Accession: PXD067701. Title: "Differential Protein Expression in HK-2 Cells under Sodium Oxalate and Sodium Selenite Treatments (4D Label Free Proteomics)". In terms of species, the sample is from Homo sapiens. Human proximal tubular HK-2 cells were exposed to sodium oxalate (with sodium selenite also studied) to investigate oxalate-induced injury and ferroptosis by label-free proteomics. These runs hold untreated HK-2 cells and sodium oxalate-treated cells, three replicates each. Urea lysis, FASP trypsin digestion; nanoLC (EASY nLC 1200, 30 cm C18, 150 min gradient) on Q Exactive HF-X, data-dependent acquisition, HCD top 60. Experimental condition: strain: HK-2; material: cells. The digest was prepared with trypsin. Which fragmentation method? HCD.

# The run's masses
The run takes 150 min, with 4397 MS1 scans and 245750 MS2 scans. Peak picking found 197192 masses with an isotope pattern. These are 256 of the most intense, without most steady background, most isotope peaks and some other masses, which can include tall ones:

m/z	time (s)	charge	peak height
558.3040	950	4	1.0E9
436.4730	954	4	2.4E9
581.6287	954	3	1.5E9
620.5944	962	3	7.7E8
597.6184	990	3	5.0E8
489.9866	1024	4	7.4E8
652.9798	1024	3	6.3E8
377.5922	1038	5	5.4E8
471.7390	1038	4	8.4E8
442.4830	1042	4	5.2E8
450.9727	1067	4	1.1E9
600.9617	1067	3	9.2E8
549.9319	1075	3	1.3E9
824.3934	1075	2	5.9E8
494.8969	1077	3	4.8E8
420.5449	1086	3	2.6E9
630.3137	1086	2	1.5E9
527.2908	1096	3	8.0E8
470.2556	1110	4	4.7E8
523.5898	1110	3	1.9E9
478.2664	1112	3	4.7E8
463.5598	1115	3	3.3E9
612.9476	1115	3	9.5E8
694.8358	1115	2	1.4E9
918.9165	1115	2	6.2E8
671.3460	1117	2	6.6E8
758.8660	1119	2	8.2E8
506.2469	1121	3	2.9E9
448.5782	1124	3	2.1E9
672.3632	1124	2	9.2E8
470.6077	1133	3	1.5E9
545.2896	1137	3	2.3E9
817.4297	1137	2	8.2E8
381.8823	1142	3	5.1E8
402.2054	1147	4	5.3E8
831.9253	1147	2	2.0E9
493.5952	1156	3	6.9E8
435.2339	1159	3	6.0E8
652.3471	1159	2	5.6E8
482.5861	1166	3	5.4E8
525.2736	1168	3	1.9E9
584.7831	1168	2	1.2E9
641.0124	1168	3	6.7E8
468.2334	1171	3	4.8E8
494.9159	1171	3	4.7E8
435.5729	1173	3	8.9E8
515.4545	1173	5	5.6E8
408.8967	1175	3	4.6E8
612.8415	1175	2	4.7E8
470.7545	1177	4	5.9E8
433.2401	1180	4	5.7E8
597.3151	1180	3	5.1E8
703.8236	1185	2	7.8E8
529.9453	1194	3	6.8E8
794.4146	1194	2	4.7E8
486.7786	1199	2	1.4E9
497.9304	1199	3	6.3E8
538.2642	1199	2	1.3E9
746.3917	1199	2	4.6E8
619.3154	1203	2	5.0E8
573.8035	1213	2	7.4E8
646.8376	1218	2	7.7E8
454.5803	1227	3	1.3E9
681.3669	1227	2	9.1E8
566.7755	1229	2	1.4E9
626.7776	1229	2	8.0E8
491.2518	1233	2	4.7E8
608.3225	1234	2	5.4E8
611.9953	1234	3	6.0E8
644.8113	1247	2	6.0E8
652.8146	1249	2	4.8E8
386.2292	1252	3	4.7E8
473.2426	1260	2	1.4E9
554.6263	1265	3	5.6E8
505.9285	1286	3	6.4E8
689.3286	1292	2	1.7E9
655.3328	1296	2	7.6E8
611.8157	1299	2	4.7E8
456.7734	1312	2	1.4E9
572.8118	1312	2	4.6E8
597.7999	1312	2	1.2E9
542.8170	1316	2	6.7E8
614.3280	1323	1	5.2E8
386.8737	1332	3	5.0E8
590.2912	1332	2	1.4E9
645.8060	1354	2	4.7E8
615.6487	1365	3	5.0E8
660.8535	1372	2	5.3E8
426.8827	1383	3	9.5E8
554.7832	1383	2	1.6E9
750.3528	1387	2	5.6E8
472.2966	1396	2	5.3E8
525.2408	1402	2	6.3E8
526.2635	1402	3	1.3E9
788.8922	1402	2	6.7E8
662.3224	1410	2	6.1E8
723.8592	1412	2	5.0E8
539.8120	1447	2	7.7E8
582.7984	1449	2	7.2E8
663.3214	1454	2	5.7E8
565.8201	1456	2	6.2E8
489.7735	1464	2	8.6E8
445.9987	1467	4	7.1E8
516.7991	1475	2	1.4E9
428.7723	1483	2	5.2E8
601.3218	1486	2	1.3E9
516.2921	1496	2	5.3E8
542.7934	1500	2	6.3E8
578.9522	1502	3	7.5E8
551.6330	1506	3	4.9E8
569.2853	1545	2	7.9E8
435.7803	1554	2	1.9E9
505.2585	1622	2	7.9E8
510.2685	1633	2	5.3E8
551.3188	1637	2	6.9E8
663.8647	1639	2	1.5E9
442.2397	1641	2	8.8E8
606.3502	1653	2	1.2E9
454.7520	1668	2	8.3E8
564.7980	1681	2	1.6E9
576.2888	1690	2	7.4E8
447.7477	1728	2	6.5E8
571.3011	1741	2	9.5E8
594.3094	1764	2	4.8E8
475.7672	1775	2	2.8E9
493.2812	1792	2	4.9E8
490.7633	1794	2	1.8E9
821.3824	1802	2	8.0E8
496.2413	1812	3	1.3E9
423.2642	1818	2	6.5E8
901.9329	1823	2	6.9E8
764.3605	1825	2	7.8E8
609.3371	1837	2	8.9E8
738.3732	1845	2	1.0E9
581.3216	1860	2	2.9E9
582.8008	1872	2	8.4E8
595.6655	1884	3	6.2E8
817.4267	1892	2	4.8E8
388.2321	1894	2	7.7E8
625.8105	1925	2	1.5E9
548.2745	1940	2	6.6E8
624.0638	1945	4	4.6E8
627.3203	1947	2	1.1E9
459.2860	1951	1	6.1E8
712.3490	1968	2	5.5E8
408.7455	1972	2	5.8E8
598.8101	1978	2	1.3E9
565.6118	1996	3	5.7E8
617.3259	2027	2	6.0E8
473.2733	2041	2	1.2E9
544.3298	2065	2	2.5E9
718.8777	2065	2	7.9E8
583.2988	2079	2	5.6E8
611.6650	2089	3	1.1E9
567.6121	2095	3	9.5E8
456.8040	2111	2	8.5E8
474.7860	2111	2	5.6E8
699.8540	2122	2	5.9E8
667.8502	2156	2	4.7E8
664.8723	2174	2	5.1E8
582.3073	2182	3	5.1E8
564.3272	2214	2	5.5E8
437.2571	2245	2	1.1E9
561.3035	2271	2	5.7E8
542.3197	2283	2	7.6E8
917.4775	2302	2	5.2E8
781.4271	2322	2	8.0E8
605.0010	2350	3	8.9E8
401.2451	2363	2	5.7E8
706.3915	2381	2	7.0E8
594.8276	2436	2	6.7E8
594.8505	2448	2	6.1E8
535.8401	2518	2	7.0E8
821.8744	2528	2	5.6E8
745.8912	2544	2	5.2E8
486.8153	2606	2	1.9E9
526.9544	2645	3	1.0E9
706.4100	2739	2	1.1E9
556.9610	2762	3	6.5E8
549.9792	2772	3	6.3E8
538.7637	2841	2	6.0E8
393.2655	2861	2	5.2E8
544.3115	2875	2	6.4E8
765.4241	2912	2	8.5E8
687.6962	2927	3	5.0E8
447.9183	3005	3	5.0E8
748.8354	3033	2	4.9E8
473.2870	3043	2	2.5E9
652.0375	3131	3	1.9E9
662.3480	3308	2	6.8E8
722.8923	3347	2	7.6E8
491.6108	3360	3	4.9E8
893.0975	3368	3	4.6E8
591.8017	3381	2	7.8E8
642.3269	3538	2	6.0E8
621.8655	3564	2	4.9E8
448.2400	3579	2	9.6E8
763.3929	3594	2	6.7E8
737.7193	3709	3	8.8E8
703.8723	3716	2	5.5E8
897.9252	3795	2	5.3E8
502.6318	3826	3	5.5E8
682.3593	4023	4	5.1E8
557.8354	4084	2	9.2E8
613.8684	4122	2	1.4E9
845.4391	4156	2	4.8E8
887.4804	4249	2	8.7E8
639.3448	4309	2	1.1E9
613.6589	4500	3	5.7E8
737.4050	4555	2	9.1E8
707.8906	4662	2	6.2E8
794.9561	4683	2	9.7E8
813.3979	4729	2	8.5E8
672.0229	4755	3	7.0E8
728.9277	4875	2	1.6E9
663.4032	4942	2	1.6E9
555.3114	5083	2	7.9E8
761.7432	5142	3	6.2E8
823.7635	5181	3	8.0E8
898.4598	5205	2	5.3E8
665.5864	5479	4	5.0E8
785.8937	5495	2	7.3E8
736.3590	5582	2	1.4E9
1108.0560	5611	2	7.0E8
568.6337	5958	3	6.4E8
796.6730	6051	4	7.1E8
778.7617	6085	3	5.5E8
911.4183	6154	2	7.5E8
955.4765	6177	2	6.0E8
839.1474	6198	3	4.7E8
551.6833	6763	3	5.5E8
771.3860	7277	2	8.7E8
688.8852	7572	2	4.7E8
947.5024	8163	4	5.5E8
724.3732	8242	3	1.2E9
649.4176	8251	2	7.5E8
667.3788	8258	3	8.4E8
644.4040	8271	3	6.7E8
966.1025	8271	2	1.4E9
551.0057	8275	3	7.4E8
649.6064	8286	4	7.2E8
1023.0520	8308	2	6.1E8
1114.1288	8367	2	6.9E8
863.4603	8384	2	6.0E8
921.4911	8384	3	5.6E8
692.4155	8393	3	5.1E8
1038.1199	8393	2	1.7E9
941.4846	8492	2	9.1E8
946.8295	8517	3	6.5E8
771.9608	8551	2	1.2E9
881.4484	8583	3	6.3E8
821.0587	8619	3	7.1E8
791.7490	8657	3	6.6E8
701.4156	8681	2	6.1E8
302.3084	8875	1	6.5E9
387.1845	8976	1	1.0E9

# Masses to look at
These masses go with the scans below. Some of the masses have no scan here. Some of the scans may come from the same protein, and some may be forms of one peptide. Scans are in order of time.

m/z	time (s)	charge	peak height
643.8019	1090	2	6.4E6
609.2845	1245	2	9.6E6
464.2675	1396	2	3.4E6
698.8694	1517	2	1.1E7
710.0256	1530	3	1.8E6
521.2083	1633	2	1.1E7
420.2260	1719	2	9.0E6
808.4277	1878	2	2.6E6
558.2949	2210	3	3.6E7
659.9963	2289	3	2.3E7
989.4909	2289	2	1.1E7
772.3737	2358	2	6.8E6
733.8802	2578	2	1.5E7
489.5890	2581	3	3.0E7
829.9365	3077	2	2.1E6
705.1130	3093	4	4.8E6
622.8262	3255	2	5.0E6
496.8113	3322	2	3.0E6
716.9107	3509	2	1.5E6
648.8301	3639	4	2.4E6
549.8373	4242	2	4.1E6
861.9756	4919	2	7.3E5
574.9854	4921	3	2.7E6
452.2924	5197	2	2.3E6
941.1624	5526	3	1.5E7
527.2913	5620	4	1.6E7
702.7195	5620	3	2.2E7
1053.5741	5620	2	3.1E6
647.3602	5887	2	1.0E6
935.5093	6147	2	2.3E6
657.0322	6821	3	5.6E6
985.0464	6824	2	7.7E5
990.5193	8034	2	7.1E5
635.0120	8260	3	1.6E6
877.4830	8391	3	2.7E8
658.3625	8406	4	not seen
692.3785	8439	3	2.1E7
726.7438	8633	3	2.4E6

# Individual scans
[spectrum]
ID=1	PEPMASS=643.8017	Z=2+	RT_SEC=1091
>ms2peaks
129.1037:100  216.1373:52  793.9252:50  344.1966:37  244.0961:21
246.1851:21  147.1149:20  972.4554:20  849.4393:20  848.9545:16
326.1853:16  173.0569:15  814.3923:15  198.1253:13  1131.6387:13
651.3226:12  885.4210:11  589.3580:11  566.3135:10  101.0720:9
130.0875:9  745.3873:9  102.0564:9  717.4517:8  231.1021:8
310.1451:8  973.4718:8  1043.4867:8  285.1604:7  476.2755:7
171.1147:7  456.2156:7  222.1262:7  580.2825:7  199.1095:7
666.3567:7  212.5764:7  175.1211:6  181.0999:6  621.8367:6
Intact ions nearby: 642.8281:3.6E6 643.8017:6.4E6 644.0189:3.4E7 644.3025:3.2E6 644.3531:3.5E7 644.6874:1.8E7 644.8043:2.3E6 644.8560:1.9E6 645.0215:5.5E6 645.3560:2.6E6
Identified fragments: {"b3": 244.0961, "y8": 972.4554, "b2": 173.0569, "y6": 814.3923, "y5": 651.3226, "y7": 885.4210, "Q immonium": 101.0720, "y9": 1043.4867, "y4": 580.2825, "y1": 175.1211}
Proposed peptide: DGAASAYAQNYR
Conf.: firm
Not ruled out: none close
Source protein: Protein transport protein Sec16A (SEC16A, O15027)

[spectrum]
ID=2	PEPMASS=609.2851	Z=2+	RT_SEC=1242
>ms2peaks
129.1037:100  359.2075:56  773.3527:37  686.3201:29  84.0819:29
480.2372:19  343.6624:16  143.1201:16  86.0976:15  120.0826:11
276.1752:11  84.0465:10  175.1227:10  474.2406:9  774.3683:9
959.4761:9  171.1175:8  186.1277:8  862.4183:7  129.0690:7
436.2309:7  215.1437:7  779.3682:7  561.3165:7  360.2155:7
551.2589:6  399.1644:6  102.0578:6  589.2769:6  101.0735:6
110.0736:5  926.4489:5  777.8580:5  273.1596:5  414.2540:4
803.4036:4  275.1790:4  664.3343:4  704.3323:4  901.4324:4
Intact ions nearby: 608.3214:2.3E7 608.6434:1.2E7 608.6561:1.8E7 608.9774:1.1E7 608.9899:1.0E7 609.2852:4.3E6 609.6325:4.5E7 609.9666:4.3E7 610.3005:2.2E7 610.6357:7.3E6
Identified fragments: {"y9^2+": 480.2372, "F immonium": 120.0826, "E-18 immonium": 84.0465, "y1": 175.1227, "y9": 959.4761, "y8": 862.4183, "y5": 561.3165, "a1": 102.0578, "y4": 414.2540}
Proposed peptide: EEPGEDFPAAR
Conf.: good
Not ruled out: none close
Source protein: Transferrin receptor protein 1 (TFRC, P02786)

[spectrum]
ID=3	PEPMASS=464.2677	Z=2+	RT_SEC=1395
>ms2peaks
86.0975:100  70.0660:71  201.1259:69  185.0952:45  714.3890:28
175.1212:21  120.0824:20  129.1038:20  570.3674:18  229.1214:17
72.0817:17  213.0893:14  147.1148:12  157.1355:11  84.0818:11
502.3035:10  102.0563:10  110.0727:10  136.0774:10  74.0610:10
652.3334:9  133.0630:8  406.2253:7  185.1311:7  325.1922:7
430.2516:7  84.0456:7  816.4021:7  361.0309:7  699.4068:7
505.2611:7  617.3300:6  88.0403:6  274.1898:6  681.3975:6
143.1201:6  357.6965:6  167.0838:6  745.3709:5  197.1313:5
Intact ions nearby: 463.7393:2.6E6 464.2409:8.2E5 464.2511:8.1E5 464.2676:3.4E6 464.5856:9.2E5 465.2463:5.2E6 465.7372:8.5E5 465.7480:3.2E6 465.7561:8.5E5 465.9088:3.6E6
Identified fragments: {"L/I immonium": 86.0975, "P immonium": 70.0660, "a2": 201.1259, "y1-18": 129.1038, "y6": 570.3674, "b2": 229.1214, "V immonium": 72.0817, "y1": 147.1148, "K-17 immonium": 84.0818, "E immonium": 102.0563, "E-18 immonium": 84.0456, "y7": 699.4068, "a1": 88.0403, "y7-18": 681.3975}
Proposed peptide: DIEPGAVVK
Conf.: speculative
Not ruled out: none close
Source protein: Protein RRP5 homolog (PDCD11, Q14690), if the peptide is right

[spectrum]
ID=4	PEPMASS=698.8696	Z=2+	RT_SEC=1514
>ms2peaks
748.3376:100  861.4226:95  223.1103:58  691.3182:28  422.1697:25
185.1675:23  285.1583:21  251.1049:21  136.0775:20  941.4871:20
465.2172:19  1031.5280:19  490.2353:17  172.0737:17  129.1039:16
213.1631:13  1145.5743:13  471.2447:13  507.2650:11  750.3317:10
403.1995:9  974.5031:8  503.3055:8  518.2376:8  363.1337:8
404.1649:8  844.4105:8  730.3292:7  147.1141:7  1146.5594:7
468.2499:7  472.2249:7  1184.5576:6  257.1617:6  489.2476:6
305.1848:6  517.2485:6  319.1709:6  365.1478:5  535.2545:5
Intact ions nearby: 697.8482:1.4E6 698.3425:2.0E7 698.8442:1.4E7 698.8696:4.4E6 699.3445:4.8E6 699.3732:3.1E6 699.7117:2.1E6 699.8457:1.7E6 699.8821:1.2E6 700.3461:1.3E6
Identified fragments: {"a2": 185.1675, "Y immonium": 136.0775, "y9": 941.4871, "y1-18": 129.1039, "b2": 213.1631, "b11-18": 1145.5743, "y9^2+": 471.2447, "y8": 844.4105, "y1": 147.1141, "b11-17": 1146.5594, "y4": 468.2499, "y11": 1184.5576}
Proposed peptide: LVENPGGYVAYSK
Conf.: fair
Not ruled out: none close
Source protein: Transferrin receptor protein 1 (TFRC, P02786), if the peptide is right

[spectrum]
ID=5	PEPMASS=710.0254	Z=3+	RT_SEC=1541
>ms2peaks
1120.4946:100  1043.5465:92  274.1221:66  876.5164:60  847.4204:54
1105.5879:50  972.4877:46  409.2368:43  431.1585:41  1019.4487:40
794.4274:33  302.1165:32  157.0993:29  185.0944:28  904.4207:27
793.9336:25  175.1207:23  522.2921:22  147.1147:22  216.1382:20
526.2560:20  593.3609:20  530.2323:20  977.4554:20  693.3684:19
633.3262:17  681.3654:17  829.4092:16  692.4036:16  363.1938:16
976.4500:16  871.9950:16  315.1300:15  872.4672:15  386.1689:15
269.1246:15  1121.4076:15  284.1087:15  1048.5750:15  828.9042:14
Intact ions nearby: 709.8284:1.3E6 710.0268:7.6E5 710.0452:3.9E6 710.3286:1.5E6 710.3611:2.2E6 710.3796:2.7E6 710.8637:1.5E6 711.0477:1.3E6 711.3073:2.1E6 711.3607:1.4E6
Identified fragments: {"y1": 175.1207, "b19^2+": 977.4554, "y15^2+ isotope": 829.4092, "y15^2+": 828.9042}
Proposed peptide: LAGTESPVREEPGEDFPAAR
Conf.: tentative
Not ruled out: ESEPVREHTHPAGSDRPAR [speculative]
Source protein: Transferrin receptor protein 1 (TFRC, P02786), if the peptide is right

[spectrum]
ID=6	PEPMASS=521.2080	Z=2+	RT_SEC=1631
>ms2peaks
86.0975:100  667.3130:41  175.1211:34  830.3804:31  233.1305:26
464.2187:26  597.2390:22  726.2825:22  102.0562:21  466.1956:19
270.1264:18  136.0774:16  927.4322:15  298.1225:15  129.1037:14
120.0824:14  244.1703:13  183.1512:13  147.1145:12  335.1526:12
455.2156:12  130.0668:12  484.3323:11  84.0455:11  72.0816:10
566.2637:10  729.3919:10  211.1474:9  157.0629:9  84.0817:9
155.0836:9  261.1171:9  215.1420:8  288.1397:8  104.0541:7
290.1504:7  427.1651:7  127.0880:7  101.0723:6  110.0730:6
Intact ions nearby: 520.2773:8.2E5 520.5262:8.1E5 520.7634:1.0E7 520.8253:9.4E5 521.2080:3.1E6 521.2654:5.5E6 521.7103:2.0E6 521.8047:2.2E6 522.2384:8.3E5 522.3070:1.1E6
Identified fragments: {"y1": 175.1211, "y4": 597.2390, "y5": 726.2825, "a1": 102.0562, "y3": 466.1956, "b2-18": 298.1225, "y2": 335.1526, "E-18 immonium": 84.0455, "a2": 288.1397, "M immonium": 104.0541, "b3-18": 427.1651}
Proposed peptide: EWEMMC(+57.02)R
Conf.: firm
Not ruled out: none close
Source protein: RRP15-like protein (RRP15, Q9Y3B9)

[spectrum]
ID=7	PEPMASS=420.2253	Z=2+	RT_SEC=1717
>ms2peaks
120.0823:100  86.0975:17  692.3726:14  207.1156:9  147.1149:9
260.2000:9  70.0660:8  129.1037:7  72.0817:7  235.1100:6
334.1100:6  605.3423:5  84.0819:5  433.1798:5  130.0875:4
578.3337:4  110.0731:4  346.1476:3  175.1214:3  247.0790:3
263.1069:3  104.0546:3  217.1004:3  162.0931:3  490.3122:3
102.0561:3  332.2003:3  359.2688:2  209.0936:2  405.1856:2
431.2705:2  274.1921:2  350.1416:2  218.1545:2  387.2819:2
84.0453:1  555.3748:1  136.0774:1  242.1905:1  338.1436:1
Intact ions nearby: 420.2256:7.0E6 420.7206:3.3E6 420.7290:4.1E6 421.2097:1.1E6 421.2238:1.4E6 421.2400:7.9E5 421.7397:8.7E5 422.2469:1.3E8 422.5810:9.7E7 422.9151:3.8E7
Identified fragments: {"F immonium": 120.0823, "L/I immonium": 86.0975, "y6": 692.3726, "a2": 207.1156, "y1": 147.1149, "y2": 260.2000, "y1-18": 129.1037, "V immonium": 72.0817, "b2": 235.1100, "int SDM": 334.1100, "y5": 605.3423, "K-17 immonium": 84.0819, "int SDMV": 433.1798, "y1-17": 130.0875, "int DMV": 346.1476, "int DM": 247.0790, "M immonium": 104.0546, "b2-18": 217.1004, "y4": 490.3122, "y3": 359.2688, "b3": 350.1416, "y2-18": 242.1905}
Proposed peptide: FSDMVLK
Conf.: firm
Not ruled out: none close
Source protein: Transferrin receptor protein 1 (TFRC, P02786)

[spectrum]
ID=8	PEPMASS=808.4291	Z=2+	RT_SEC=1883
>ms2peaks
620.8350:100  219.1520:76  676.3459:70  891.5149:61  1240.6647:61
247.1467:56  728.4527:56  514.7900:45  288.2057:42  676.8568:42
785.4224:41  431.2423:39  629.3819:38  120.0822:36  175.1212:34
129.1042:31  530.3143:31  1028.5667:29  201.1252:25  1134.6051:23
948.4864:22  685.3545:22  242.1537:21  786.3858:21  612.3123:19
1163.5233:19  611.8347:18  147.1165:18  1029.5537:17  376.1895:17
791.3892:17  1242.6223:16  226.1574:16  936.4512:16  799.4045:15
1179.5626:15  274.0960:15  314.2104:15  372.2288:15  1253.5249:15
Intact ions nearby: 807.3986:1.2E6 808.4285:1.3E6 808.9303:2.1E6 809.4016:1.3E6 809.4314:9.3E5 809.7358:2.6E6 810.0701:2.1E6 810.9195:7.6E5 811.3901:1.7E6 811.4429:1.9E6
Identified fragments: {"y11^2+": 620.8350, "a2": 219.1520, "y12-18^2+": 676.3459, "y8": 891.5149, "y11": 1240.6647, "b2": 247.1467, "y7": 728.4527, "y9^2+": 514.7900, "y4": 431.2423, "y6": 629.3819, "F immonium": 120.0822, "y1": 175.1212, "y5": 530.3143, "y9": 1028.5667, "y12^2+": 685.3545, "y11-17^2+": 612.3123, "y11-18^2+": 611.8347, "b3": 376.1895, "b11": 1242.6223, "prec-18^2+": 799.4045}
Proposed peptide: FVEPDHYVVVGAQR
Conf.: firm
Not ruled out: none close
Source protein: Transferrin receptor protein 1 (TFRC, P02786)

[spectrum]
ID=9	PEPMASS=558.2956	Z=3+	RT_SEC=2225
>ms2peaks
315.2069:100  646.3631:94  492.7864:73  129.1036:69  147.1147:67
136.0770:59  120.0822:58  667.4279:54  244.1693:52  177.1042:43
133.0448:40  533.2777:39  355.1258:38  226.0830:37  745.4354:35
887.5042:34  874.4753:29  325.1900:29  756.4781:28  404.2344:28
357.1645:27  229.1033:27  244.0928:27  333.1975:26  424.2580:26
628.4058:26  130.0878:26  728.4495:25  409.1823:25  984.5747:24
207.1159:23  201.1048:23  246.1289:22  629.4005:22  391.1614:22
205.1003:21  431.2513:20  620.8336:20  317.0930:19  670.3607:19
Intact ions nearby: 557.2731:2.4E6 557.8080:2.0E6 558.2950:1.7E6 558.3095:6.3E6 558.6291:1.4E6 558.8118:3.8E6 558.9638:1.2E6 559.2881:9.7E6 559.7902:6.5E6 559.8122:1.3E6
Identified fragments: {"Y immonium": 136.0770, "F immonium": 120.0822, "a2": 177.1042, "y8-17": 874.4753, "y7": 728.4495, "b2": 205.1003, "y11^2+": 620.8336}
Proposed peptide: GFVEPDHYVVVGAQR
Conf.: tentative
Not ruled out: none close
Source protein: Transferrin receptor protein 1 (TFRC, P02786), if the peptide is right

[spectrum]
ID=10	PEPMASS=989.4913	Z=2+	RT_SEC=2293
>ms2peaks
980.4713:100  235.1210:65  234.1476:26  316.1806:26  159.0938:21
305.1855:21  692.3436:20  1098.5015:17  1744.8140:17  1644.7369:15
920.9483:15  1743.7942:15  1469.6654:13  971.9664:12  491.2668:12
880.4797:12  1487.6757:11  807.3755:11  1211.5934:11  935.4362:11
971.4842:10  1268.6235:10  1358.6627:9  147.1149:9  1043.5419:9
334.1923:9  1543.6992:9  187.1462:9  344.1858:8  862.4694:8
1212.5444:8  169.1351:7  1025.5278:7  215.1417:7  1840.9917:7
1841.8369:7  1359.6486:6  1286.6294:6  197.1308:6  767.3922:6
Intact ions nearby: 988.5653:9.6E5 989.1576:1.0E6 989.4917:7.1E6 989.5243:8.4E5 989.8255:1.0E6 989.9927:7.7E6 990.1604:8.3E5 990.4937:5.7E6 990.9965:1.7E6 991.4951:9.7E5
Identified fragments: {"prec-18^2+": 980.4713, "b2": 235.1210, "y2": 234.1476, "b3-18": 316.1806, "W immonium": 159.0938, "y3": 305.1855, "y6": 692.3436, "y9": 1098.5015, "b15": 1744.8140, "y16^2+": 920.9483, "y12-17": 1469.6654, "y4": 491.2668, "b8": 880.4797, "y7": 807.3755, "y10": 1211.5934, "y8": 935.4362, "b11-18": 1268.6235, "y11": 1358.6627, "y1": 147.1149, "b9": 1043.5419, "b3": 334.1923, "b8-18": 862.4694, "int PV-28": 169.1351, "b9-18": 1025.5278, "b11": 1286.6294, "int PV": 197.1308, "b7": 767.3922}
Proposed peptide: HPVTGQFLYQDSNWASK
Conf.: firm
Not ruled out: none close
Source protein: Transferrin receptor protein 1 (TFRC, P02786)

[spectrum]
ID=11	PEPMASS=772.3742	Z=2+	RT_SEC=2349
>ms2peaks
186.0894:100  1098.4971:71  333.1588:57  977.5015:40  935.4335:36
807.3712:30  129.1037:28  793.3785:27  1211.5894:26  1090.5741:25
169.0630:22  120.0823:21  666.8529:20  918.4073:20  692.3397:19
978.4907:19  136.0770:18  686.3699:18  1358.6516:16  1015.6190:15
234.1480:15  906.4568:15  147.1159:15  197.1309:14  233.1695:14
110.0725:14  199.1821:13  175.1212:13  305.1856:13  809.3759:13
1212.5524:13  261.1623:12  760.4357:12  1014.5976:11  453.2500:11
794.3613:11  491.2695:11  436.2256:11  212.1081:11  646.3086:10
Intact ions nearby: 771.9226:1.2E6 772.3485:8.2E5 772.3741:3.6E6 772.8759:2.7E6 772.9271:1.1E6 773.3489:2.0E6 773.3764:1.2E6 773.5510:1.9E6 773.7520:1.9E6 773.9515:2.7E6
Against scan 10, this peptide measures about 434.23 Da lighter. Shared peaks include that scan's y3, y4, y6, y7, y8, y9, y10 and y11. Moved by the same mass: that scan's b7 to 333.1588 (b3 here).
Identified fragments: {"b2": 186.0894, "y9": 1098.4971, "b3": 333.1588, "y8": 935.4335, "y7": 807.3712, "y1-18": 129.1037, "y10": 1211.5894, "b2-17": 169.0630, "F immonium": 120.0823, "y8-17": 918.4073, "y6": 692.3397, "Y immonium": 136.0770, "y11": 1358.6516, "y2": 234.1480, "y1": 147.1159, "int FL-28": 233.1695, "y3": 305.1856, "int FL": 261.1623, "y4": 491.2695}
Proposed peptide: GQFLYQDSNWASK
Conf.: firm
Not ruled out: none close
Source protein: Transferrin receptor protein 1 (TFRC, P02786)

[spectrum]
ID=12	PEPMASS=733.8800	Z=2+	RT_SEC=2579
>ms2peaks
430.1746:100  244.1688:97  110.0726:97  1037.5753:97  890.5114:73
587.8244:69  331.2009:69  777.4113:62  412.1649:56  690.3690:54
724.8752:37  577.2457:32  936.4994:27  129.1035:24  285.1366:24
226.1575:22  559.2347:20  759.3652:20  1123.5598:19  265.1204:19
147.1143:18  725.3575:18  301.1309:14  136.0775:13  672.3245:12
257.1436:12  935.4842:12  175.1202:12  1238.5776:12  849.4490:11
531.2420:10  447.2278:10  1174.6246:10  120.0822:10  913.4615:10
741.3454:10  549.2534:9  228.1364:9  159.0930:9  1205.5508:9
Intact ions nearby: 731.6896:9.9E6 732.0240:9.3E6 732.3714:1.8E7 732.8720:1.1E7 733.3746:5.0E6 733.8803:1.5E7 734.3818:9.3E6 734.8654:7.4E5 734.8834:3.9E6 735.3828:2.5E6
Identified fragments: {"b3": 430.1746, "y2": 244.1688, "H immonium": 110.0726, "y9": 1037.5753, "y8": 890.5114, "y10^2+": 587.8244, "y3": 331.2009, "y7": 777.4113, "b3-18": 412.1649, "prec-18^2+": 724.8752, "b4": 577.2457, "y1-18": 129.1035, "int HF": 285.1366, "y2-18": 226.1575, "b4-18": 559.2347, "b6-18": 759.3652, "a2": 265.1204, "y1": 147.1143, "prec-17^2+": 725.3575, "int YH": 301.1309, "Y immonium": 136.0775, "b5-18": 672.3245, "int HF-28": 257.1436, "int SPYV": 447.2278, "y10": 1174.6246, "F immonium": 120.0822, "a4": 549.2534, "b10-18": 1205.5508}
Proposed peptide: EYHFLSPYVSPK
Conf.: firm
Not ruled out: none close
Source protein: Transferrin receptor protein 1 (TFRC, P02786)

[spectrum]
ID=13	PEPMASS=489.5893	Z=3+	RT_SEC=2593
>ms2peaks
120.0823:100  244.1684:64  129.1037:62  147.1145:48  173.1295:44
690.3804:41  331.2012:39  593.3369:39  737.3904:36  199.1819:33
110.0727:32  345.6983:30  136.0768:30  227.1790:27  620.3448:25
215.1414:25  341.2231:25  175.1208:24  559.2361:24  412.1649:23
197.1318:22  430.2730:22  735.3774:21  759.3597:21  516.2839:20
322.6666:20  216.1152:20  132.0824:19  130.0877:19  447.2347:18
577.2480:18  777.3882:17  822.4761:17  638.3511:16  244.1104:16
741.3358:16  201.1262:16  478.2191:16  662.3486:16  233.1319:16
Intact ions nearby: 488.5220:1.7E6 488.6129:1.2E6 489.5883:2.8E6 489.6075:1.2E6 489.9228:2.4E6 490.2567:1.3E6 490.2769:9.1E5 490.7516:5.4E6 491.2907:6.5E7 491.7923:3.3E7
The same neutral mass as scan 12, at another charge and at about the same time. Recurring here: that scan's b4, y1, y2 and y3.
Identified fragments: {"F immonium": 120.0823, "y2": 244.1684, "y1-18": 129.1037, "y1": 147.1145, "int LS-28": 173.1295, "y3": 331.2012, "y5": 593.3369, "H immonium": 110.0727, "y6^2+": 345.6983, "Y immonium": 136.0768, "b4-18": 559.2361, "b3-18": 412.1649, "y4": 430.2730, "b6-18": 759.3597, "y1-17": 130.0877, "b4": 577.2480, "int LS": 201.1262}
Proposed peptide: EYHFLSPYVSPK
Conf.: firm
Not ruled out: none close
Source protein: Transferrin receptor protein 1 (TFRC, P02786)

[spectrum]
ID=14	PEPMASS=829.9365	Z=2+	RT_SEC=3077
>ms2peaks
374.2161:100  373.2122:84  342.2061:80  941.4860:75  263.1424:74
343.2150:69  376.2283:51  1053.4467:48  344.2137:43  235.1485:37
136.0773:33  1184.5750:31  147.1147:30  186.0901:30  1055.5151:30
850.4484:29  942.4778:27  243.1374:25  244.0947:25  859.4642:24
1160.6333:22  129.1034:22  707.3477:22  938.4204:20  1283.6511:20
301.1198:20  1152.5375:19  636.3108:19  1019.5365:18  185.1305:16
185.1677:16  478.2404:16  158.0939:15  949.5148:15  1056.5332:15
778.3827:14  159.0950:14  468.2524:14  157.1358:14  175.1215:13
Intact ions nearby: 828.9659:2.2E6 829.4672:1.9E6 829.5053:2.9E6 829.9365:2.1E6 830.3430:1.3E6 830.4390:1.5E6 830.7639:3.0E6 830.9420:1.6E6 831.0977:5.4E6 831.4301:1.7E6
Identified fragments: {"int LVE": 342.2061, "y9": 941.4860, "b2": 263.1424, "b3": 376.2283, "a2": 235.1485, "Y immonium": 136.0773, "y11": 1184.5750, "y1": 147.1147, "y1-18": 129.1034, "y12": 1283.6511, "y4": 468.2524}
Proposed peptide: VYLVENPGGYVAYSK
Conf.: firm
Not ruled out: none close
Source protein: Transferrin receptor protein 1 (TFRC, P02786)

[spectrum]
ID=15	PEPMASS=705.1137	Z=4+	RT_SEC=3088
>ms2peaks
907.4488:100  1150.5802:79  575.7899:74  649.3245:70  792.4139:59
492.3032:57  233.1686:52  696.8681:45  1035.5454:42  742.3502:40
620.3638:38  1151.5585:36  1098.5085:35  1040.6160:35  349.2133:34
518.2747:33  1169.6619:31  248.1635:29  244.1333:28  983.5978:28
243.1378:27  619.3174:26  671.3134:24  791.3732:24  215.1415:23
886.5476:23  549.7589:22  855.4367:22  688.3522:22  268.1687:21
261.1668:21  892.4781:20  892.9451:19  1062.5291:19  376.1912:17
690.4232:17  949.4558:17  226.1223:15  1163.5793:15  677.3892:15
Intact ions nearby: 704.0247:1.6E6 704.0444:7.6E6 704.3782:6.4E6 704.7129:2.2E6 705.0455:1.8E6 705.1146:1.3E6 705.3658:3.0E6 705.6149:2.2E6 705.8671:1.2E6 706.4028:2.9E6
Identified fragments: {"y6": 742.3502, "y5": 671.3134, "y7": 855.4367, "b3": 268.1687}
Proposed peptide: PAVLQVEC(+57.02)HPYLAQNELIAHC(+57.02)QAR
Conf.: tentative
Not ruled out: none close
Source protein: Aldo-keto reductase family 1 member A1 (AKR1A1, P14550), if the peptide is right

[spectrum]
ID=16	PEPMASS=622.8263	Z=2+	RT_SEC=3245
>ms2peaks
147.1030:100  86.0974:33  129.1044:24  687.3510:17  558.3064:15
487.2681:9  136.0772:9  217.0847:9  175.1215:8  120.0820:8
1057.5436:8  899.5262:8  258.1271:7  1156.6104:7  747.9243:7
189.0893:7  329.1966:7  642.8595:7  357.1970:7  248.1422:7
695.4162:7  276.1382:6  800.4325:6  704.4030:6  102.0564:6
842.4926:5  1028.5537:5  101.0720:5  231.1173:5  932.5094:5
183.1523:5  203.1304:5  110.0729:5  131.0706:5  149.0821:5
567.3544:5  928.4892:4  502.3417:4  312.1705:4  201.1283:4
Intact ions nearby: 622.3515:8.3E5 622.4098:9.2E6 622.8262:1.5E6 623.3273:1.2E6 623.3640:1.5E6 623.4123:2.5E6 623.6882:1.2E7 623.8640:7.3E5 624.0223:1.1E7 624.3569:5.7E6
Identified fragments: {"L/I immonium": 86.0974, "b2": 217.0847, "y1": 175.1215, "y8": 899.5262, "a2": 189.0893, "E immonium": 102.0564, "y7": 842.4926, "y9": 1028.5537, "y4": 502.3417}
Proposed peptide: SEEGPGWTILR
Conf.: firm
Not ruled out: none close
Source protein: RRP15-like protein (RRP15, Q9Y3B9)
Probable co-eluting peptide: QFVPIKVEQIEAGTPGR/3 at m/z 623.69, with b2 276.1382, y3 329.1966, y5 487.2681, y6 558.3064, y7 687.3510, y8 800.4325, y10 1057.5436, y11 1156.6104

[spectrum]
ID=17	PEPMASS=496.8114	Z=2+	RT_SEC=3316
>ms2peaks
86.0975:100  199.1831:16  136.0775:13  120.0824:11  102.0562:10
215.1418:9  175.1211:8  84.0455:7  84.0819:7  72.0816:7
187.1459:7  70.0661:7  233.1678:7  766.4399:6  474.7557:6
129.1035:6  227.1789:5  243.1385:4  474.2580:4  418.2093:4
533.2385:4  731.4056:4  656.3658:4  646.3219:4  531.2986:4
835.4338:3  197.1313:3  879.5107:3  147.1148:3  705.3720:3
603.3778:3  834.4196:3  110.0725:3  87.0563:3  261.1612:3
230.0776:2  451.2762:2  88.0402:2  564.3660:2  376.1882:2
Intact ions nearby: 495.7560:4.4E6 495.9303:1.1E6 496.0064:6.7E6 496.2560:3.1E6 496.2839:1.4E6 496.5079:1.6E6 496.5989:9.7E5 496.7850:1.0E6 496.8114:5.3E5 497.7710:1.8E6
Identified fragments: {"L/I immonium": 86.0975, "a2": 199.1831, "Y immonium": 136.0775, "E immonium": 102.0562, "int TL": 215.1418, "E-18 immonium": 84.0455, "K-17 immonium": 84.0819, "int TL-28": 187.1459, "y6": 766.4399, "y1-18": 129.1035, "b2": 227.1789, "int IE": 243.1385, "int TL-18": 197.1313, "y7": 879.5107, "y1": 147.1148, "y5": 603.3778}
Proposed peptide: LLYTLIEK
Conf.: tentative
Not ruled out: none close
Source protein: Transferrin receptor protein 1 (TFRC, P02786), if the peptide is right

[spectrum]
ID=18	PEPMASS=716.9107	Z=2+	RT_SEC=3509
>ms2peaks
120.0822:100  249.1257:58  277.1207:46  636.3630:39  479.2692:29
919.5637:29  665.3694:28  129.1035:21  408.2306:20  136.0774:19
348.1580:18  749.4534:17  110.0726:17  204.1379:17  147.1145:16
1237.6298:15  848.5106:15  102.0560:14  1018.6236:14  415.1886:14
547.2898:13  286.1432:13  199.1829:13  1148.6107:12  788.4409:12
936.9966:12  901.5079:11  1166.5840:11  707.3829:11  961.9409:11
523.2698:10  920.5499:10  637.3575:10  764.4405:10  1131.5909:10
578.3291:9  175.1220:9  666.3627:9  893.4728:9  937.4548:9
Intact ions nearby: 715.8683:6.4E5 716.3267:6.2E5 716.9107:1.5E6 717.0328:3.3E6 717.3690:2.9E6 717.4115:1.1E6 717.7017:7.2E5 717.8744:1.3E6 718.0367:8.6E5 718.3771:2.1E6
Identified fragments: {"y5": 636.3630, "y8": 919.5637, "y6": 749.4534, "H immonium": 110.0726, "y7": 848.5106, "E immonium": 102.0560, "y9": 1018.6236, "b4": 415.1886, "b3": 286.1432, "y1": 175.1220, "b7-18": 666.3627}
Proposed peptide: DGLEVAVLPHNIR
Conf.: firm
Not ruled out: none close
Source protein: Protein RRP5 homolog (PDCD11, Q14690)

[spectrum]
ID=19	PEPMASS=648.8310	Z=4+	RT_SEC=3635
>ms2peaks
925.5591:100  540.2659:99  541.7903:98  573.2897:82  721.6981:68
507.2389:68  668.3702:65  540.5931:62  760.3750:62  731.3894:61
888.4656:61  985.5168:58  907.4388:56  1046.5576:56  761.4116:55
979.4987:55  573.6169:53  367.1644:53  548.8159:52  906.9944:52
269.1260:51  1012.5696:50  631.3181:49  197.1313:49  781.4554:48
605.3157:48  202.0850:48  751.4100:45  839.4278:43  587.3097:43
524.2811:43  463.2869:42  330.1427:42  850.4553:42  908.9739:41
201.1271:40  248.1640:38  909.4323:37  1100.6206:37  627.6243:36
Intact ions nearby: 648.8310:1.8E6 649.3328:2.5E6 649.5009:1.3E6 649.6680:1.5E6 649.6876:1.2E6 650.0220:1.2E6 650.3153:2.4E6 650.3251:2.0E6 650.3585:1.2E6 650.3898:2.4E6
Identified fragments: {"y10-17^2+": 573.2897, "y18^3+": 721.6981, "y6": 668.3702, "y7": 781.4554, "b2": 202.0850, "y9^2+": 524.2811, "b3": 330.1427, "y4-17^2+": 201.1271, "y2": 248.1640}
Proposed peptide: SNQVAFQHFQELDEHISYVATK at M+1
Conf.: good
Not ruled out: none close
Source protein: Exocyst complex component 5 (EXOC5, O00471)

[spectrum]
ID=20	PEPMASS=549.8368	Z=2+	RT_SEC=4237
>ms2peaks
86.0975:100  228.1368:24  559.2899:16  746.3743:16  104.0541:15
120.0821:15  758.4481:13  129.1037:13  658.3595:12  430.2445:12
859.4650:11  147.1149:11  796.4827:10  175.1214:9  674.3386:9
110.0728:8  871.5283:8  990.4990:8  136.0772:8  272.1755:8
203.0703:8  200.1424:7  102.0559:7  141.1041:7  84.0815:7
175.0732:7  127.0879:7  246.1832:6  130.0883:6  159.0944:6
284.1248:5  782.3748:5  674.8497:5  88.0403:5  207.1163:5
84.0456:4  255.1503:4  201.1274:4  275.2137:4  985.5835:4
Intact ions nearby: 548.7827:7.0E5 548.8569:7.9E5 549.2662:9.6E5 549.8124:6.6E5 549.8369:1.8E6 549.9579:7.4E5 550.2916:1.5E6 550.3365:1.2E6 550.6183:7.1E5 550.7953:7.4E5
Identified fragments: {"L/I immonium": 86.0975, "b2": 228.1368, "y7": 758.4481, "y1-18": 129.1037, "y1": 147.1149, "y8": 871.5283, "a2": 200.1424, "K-17 immonium": 84.0815, "y2": 246.1832, "y1-17": 130.0883, "D immonium": 88.0403, "Q-17 immonium": 84.0456, "y9": 985.5835}
Proposed peptide: INIGQLVDVK
Conf.: good
Not ruled out: none close
Source protein: Protein RRP5 homolog (PDCD11, Q14690)

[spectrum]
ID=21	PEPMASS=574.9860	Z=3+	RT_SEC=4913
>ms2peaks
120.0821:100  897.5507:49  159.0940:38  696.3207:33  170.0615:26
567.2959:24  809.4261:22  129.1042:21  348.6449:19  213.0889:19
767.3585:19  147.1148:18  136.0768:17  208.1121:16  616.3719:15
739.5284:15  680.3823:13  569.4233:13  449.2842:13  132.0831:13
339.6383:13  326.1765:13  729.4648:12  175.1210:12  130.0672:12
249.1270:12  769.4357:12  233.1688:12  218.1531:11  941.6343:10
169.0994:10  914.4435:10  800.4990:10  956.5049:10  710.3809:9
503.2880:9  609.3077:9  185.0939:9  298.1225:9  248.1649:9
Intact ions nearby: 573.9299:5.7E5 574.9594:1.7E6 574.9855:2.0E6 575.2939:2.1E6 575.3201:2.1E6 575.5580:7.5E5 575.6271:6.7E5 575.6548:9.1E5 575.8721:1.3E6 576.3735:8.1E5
Identified fragments: {"y8": 897.5507, "W immonium": 159.0940, "y1-18": 129.1042, "y1": 147.1148, "y5": 616.3719, "y8^2+": 449.2842, "y6": 729.4648, "y7": 800.4990, "y4": 503.2880}
Proposed peptide: WGSGSHTLPALLENLK
Conf.: good
Not ruled out: none close
Source protein: Transferrin receptor protein 1 (TFRC, P02786)

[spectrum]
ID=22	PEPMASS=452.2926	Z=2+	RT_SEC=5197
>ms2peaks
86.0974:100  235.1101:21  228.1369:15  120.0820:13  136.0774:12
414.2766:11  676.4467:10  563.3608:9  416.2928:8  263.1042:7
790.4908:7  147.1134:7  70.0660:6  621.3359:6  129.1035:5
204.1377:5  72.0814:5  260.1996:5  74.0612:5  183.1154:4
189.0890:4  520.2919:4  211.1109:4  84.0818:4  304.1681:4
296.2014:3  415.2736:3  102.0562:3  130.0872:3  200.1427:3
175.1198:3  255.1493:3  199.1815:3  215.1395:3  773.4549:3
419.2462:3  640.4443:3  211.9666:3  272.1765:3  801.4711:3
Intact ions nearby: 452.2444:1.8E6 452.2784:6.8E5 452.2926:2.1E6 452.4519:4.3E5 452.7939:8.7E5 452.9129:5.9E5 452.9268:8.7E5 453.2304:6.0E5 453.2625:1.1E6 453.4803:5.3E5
Identified fragments: {"L/I immonium": 86.0974, "b2": 228.1369, "F immonium": 120.0820, "y6": 676.4467, "y5": 563.3608, "y4": 416.2928, "y7": 790.4908, "y1": 147.1134, "y1-18": 129.1035, "V immonium": 72.0814, "y2": 260.1996, "b2-17": 211.1109, "K-17 immonium": 84.0818, "int FGV": 304.1681, "y1-17": 130.0872, "a2": 200.1427}
Proposed peptide: LNIFGVIK
Conf.: firm
Not ruled out: none close
Source protein: Transferrin receptor protein 1 (TFRC, P02786)

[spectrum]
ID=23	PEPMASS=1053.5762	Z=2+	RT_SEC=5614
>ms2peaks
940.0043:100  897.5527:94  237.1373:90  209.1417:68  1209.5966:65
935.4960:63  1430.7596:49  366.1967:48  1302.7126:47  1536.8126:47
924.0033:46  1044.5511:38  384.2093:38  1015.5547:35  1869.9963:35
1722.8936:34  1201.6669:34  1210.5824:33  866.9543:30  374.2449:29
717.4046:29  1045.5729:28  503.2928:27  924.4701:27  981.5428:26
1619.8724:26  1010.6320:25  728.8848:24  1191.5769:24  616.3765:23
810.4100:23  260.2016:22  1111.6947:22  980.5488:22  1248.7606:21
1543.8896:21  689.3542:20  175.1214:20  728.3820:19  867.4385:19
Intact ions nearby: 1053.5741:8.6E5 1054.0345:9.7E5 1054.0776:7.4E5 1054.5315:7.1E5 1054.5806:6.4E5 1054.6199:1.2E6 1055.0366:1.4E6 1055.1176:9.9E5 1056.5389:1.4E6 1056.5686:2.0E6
Against scan 21, the neutral mass is about 383.20 Da heavier. Shared peaks include that scan's y4, y5 and y8.
Identified fragments: {"y8": 897.5527, "b2": 237.1373, "a2": 209.1417, "b11": 1209.5966, "y17^2+": 935.4960, "b3-18": 366.1967, "prec-18^2+": 1044.5511, "b3": 384.2093, "y17": 1869.9963, "y16": 1722.8936, "b16^2+": 866.9543, "y3": 374.2449, "y4": 503.2928, "y9": 1010.6320, "b11-18": 1191.5769, "y5": 616.3765, "y2": 260.2016, "y10": 1111.6947, "y11": 1248.7606, "b13^2+": 689.3542}
Proposed peptide: HVFWGSGSHTLPALLENLK
Conf.: good
Not ruled out: none close
Source protein: Transferrin receptor protein 1 (TFRC, P02786)

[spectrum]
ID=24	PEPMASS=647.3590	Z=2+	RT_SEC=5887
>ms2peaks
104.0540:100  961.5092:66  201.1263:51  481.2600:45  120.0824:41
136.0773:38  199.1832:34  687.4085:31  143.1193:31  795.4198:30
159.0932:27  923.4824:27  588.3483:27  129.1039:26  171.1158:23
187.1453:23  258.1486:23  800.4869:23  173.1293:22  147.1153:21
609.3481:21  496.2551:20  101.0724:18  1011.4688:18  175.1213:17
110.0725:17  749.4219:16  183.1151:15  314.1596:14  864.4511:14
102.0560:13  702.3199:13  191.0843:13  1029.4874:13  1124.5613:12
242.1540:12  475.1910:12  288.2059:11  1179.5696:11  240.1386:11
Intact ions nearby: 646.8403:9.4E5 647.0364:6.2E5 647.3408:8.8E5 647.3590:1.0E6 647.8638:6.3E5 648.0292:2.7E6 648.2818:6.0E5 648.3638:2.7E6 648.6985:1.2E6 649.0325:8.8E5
Identified fragments: {"b8": 961.5092, "Y immonium": 136.0773, "a2": 143.1193, "y6": 795.4198, "W immonium": 159.0932, "y7": 923.4824, "b2": 171.1158, "b3": 258.1486, "y5": 609.3481, "y4": 496.2551, "Q immonium": 101.0724, "y1": 175.1213, "b3-18": 240.1386}
Proposed peptide: GLSLQWLYSAR
Conf.: firm
Not ruled out: none close
Source protein: Transferrin receptor protein 1 (TFRC, P02786)

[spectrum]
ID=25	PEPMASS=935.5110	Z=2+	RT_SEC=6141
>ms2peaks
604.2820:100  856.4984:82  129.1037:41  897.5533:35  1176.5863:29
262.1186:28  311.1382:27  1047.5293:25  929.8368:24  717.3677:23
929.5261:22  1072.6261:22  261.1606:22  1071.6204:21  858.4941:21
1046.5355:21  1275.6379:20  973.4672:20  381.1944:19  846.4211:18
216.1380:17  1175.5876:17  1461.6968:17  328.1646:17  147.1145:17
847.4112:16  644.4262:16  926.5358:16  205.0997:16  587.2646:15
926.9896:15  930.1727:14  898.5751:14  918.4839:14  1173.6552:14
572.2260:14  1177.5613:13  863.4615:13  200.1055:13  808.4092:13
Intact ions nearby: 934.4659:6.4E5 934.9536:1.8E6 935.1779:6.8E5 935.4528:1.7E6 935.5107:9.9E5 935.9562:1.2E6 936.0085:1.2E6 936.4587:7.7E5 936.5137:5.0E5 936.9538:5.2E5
Identified fragments: {"y1-18": 129.1037, "y8": 897.5533, "b9": 973.4672, "y1": 147.1145, "prec-17^2+": 926.9896}
Proposed peptide: FWGSGSHTLPALLENLK
Conf.: speculative
Not ruled out: none close
Source protein: Transferrin receptor protein 1 (TFRC, P02786), if the peptide is right

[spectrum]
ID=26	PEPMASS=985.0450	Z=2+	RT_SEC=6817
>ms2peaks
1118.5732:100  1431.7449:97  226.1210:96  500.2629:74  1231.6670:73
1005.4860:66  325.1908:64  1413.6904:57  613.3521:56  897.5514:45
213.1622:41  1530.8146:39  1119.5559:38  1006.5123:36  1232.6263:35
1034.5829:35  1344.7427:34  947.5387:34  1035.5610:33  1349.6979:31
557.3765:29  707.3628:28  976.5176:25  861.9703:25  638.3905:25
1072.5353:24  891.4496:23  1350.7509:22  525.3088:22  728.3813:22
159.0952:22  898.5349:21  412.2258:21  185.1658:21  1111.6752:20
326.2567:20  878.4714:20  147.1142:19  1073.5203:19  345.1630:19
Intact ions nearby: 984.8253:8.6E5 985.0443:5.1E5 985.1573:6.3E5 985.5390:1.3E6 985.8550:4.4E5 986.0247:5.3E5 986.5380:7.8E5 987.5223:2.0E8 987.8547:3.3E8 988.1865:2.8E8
Against scan 23, this peptide measures about 137.06 Da lighter. Recurring here: that scan's y8 and y10. Moved by the same mass: that scan's b11 to 1072.5353 (b10 here).
Identified fragments: {"y8": 897.5514, "prec-17^2+": 976.5176, "y16^2+": 861.9703, "b10": 1072.5353, "W immonium": 159.0952, "y10": 1111.6752, "y1": 147.1142}
Proposed peptide: VFWGSGSHTLPALLENLK
Conf.: tentative
Not ruled out: none close
Source protein: Transferrin receptor protein 1 (TFRC, P02786), if the peptide is right

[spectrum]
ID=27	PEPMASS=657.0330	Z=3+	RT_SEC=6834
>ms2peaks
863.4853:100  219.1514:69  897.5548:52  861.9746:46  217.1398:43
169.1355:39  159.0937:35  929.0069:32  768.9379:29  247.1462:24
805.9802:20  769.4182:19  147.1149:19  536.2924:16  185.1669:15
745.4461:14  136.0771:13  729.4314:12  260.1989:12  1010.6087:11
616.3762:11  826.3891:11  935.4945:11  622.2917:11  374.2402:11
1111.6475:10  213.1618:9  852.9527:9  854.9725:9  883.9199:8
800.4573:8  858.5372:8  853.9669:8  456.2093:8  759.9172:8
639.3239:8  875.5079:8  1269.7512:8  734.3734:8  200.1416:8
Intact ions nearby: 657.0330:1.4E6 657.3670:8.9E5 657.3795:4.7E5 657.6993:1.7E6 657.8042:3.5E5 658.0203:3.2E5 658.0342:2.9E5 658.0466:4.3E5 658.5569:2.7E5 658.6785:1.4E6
Relative to scan 23, the neutral mass is about 137.06 Da lighter. The peaks in common include scan 23's y2, y3, y5, y8 and y17^2+. Moved by the same mass: scan 23's b3 to 247.1462 (b2 here).
Identified fragments: {"a2": 219.1514, "y8": 897.5548, "y16^2+": 861.9746, "W immonium": 159.0937, "y15^2+": 768.9379, "b2": 247.1462, "y1": 147.1149, "y2": 260.1989, "y9": 1010.6087, "y5": 616.3762, "y17^2+": 935.4945, "y3": 374.2402, "y16-18^2+": 852.9527, "y15-18^2+": 759.9172}
Proposed peptide: VFWGSGSHTLPALLENLK
Conf.: firm
Not ruled out: none close
Source protein: Transferrin receptor protein 1 (TFRC, P02786)

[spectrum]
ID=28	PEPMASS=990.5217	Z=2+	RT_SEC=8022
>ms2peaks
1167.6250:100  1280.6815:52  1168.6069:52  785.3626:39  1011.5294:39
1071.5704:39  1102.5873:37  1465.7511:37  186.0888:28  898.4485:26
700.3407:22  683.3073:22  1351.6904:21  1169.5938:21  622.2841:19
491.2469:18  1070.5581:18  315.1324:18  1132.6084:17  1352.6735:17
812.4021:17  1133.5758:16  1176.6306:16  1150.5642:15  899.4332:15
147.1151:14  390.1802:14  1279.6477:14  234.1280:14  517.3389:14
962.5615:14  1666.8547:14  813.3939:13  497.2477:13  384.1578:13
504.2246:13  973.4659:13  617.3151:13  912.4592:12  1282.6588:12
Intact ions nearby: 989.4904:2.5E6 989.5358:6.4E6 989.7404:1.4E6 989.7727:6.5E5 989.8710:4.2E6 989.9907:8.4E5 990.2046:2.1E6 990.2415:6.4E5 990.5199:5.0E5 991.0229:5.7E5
Identified fragments: {"y10": 1167.6250, "y11": 1280.6815, "y6": 785.3626, "y8": 1011.5294, "y13": 1465.7511, "b2": 186.0888, "y7": 898.4485, "b7": 700.3407, "b7-17": 683.3073, "y5": 622.2841, "y4": 491.2469, "b3": 315.1324, "y10-17": 1150.5642, "y1": 147.1151, "b8": 813.3939, "b5-18": 497.2477, "b4-18": 384.1578}
Proposed peptide: NAESLNAIGVLIYMDQTK
Conf.: firm
Not ruled out: none close
Source protein: Transferrin receptor protein 1 (TFRC, P02786)

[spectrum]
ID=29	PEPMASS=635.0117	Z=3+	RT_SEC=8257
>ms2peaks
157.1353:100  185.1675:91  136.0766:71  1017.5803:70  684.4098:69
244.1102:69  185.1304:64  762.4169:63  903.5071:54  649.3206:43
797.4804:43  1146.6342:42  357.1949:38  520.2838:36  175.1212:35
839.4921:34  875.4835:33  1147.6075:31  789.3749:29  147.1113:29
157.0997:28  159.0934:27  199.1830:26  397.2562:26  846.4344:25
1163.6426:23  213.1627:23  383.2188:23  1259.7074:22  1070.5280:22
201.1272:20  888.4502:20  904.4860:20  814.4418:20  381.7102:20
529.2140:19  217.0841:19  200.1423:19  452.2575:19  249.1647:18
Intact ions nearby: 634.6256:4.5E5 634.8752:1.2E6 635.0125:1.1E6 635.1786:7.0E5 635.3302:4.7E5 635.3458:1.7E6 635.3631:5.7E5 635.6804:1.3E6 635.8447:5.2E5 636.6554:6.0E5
Identified fragments: {"Y immonium": 136.0766, "y9": 1017.5803, "y6": 684.4098, "y7": 797.4804, "y10": 1146.6342, "y1": 147.1113, "b2": 157.0997, "W immonium": 159.0934, "y3": 397.2562, "y11": 1259.7074, "a3": 200.1423}
Proposed peptide: VGATEWLEGYLSSLHLK
Conf.: firm
Not ruled out: none close
Source protein: Transferrin receptor protein 1 (TFRC, P02786)

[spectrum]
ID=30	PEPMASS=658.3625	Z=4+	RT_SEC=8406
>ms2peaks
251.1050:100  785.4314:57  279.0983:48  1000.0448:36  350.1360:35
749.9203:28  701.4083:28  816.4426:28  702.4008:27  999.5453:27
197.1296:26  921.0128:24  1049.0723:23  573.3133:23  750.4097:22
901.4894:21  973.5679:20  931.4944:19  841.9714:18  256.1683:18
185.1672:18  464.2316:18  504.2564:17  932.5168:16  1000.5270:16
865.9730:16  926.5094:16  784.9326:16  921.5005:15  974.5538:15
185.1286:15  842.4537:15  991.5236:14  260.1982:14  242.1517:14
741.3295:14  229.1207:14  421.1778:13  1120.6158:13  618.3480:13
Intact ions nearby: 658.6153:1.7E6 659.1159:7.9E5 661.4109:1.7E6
Identified fragments: {"a2": 251.1050, "b2": 279.0983, "y16^2+ isotope": 1000.0448, "b3": 350.1360, "y16^2+": 999.5453, "y17^2+": 1049.0723, "y8": 973.5679, "int AAI": 256.1683, "y15-17^2+": 926.5094, "b4": 421.1778}
Proposed peptide: DYAAIVEQNLQHFKPVFQLLEK
Conf.: good
Not ruled out: none close
Source protein: Dermatan-sulfate epimerase (DSE, Q9UL01)

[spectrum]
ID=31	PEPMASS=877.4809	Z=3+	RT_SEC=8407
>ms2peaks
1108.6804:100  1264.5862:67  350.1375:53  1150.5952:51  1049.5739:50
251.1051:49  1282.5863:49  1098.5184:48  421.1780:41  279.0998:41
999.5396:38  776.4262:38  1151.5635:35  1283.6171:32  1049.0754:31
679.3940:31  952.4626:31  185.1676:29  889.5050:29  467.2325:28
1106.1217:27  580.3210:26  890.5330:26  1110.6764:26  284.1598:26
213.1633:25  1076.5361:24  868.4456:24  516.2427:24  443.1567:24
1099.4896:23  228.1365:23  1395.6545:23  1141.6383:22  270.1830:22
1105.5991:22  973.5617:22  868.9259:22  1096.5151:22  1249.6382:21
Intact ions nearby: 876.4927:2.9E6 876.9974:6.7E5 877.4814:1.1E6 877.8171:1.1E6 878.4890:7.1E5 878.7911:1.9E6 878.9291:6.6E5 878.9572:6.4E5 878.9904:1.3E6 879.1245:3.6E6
The same neutral mass as scan 30, at another charge and at about the same time. Shared peaks include scan 30's b2, b3, b4, y8, y16^2+ and y17^2+.
Identified fragments: {"b3": 350.1375, "y17^2+ isotope": 1049.5739, "a2": 251.1051, "b4": 421.1780, "b2": 279.0998, "y16^2+": 999.5396, "y17^2+": 1049.0754, "b5-18": 516.2427, "y18^2+": 1105.5991, "y8": 973.5617, "b15-18^2+": 868.9259}
Proposed peptide: DYAAIVEQNLQHFKPVFQLLEK
Conf.: good
Not ruled out: none close
Source protein: Dermatan-sulfate epimerase (DSE, Q9UL01)

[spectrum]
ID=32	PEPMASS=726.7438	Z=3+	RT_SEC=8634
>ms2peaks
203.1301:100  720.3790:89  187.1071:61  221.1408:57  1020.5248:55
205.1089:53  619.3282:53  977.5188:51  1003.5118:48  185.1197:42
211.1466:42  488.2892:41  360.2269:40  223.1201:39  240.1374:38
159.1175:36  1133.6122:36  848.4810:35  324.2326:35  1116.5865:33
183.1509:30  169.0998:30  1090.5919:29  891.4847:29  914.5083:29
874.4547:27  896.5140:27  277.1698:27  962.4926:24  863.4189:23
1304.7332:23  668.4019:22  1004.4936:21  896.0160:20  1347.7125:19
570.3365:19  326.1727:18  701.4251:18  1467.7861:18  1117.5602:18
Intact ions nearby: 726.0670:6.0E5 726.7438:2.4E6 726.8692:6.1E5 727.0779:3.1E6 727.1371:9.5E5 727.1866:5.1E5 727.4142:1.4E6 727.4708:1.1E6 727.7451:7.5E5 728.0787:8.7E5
Identified fragments: -
Proposed peptide: unidentified

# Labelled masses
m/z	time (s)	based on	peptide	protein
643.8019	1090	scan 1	DGAASAYAQNYR	SEC16A
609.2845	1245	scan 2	EEPGEDFPAAR	TFRC
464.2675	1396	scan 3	DIEPGAVVK (only a guess)	PDCD11, if the peptide is right
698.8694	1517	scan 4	LVENPGGYVAYSK (uncertain)	TFRC, if the peptide is right
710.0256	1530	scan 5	LAGTESPVREEPGEDFPAAR (uncertain)	TFRC, if the peptide is right
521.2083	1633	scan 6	EWEMMC(+57.02)R	RRP15
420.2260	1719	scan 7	FSDMVLK	TFRC
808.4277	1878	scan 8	FVEPDHYVVVGAQR	TFRC
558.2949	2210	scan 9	GFVEPDHYVVVGAQR (uncertain)	TFRC, if the peptide is right
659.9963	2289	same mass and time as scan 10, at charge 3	HPVTGQFLYQDSNWASK	TFRC
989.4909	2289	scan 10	HPVTGQFLYQDSNWASK	TFRC
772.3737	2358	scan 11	GQFLYQDSNWASK	TFRC
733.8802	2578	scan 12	EYHFLSPYVSPK	TFRC
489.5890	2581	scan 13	EYHFLSPYVSPK	TFRC
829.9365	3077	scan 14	VYLVENPGGYVAYSK	TFRC
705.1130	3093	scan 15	PAVLQVEC(+57.02)HPYLAQNELIAHC(+57.02)QAR (uncertain)	AKR1A1, if the peptide is right
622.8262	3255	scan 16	SEEGPGWTILR	RRP15
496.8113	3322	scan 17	LLYTLIEK (uncertain)	TFRC, if the peptide is right
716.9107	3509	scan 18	DGLEVAVLPHNIR	PDCD11
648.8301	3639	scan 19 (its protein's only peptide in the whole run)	SNQVAFQHFQELDEHISYVATK at M+1	EXOC5 (rests on one peptide)
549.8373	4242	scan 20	INIGQLVDVK	PDCD11
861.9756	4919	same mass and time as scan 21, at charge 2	WGSGSHTLPALLENLK	TFRC
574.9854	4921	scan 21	WGSGSHTLPALLENLK	TFRC
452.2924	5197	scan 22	LNIFGVIK	TFRC
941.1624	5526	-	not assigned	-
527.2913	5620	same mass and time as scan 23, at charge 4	HVFWGSGSHTLPALLENLK	TFRC
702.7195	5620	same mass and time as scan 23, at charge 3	HVFWGSGSHTLPALLENLK	TFRC
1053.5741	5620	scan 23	HVFWGSGSHTLPALLENLK	TFRC
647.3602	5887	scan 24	GLSLQWLYSAR	TFRC
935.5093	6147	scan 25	FWGSGSHTLPALLENLK (only a guess)	TFRC, if the peptide is right
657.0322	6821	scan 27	VFWGSGSHTLPALLENLK	TFRC
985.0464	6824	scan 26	VFWGSGSHTLPALLENLK (uncertain)	TFRC, if the peptide is right
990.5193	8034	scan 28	NAESLNAIGVLIYMDQTK	TFRC
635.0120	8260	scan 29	VGATEWLEGYLSSLHLK	TFRC
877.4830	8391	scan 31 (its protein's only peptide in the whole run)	DYAAIVEQNLQHFKPVFQLLEK	DSE (rests on one peptide)
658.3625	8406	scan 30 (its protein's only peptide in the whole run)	DYAAIVEQNLQHFKPVFQLLEK	DSE (rests on one peptide)
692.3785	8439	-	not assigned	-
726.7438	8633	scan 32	not assigned	-

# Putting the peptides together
- Scans 2, 7, 8, 10, 11, 12, 13, 14, 21, 22, 23, 24, 27, 28 and 29: 14 peptides of Transferrin receptor protein 1 (TFRC, P02786). These scans cover residues 110-120, 210-224, 270-287, 387-394, 396-409, 433-439, 461-477, 515-531, 636-646, 682-693 and 699-717 of its 760 residues. Scans 4, 5, 9, 17, 25 and 26 may belong here too.
- Scans 6 and 16: 2 peptides of RRP15-like protein (RRP15, Q9Y3B9). These scans cover residues 141-147 and 240-250 of its 282 residues.
- Scans 18 and 20: 2 peptides of Protein RRP5 homolog (PDCD11, Q14690). These scans cover residues 633-642 and 649-661 of its 1871 residues. Scan 3 may belong here too.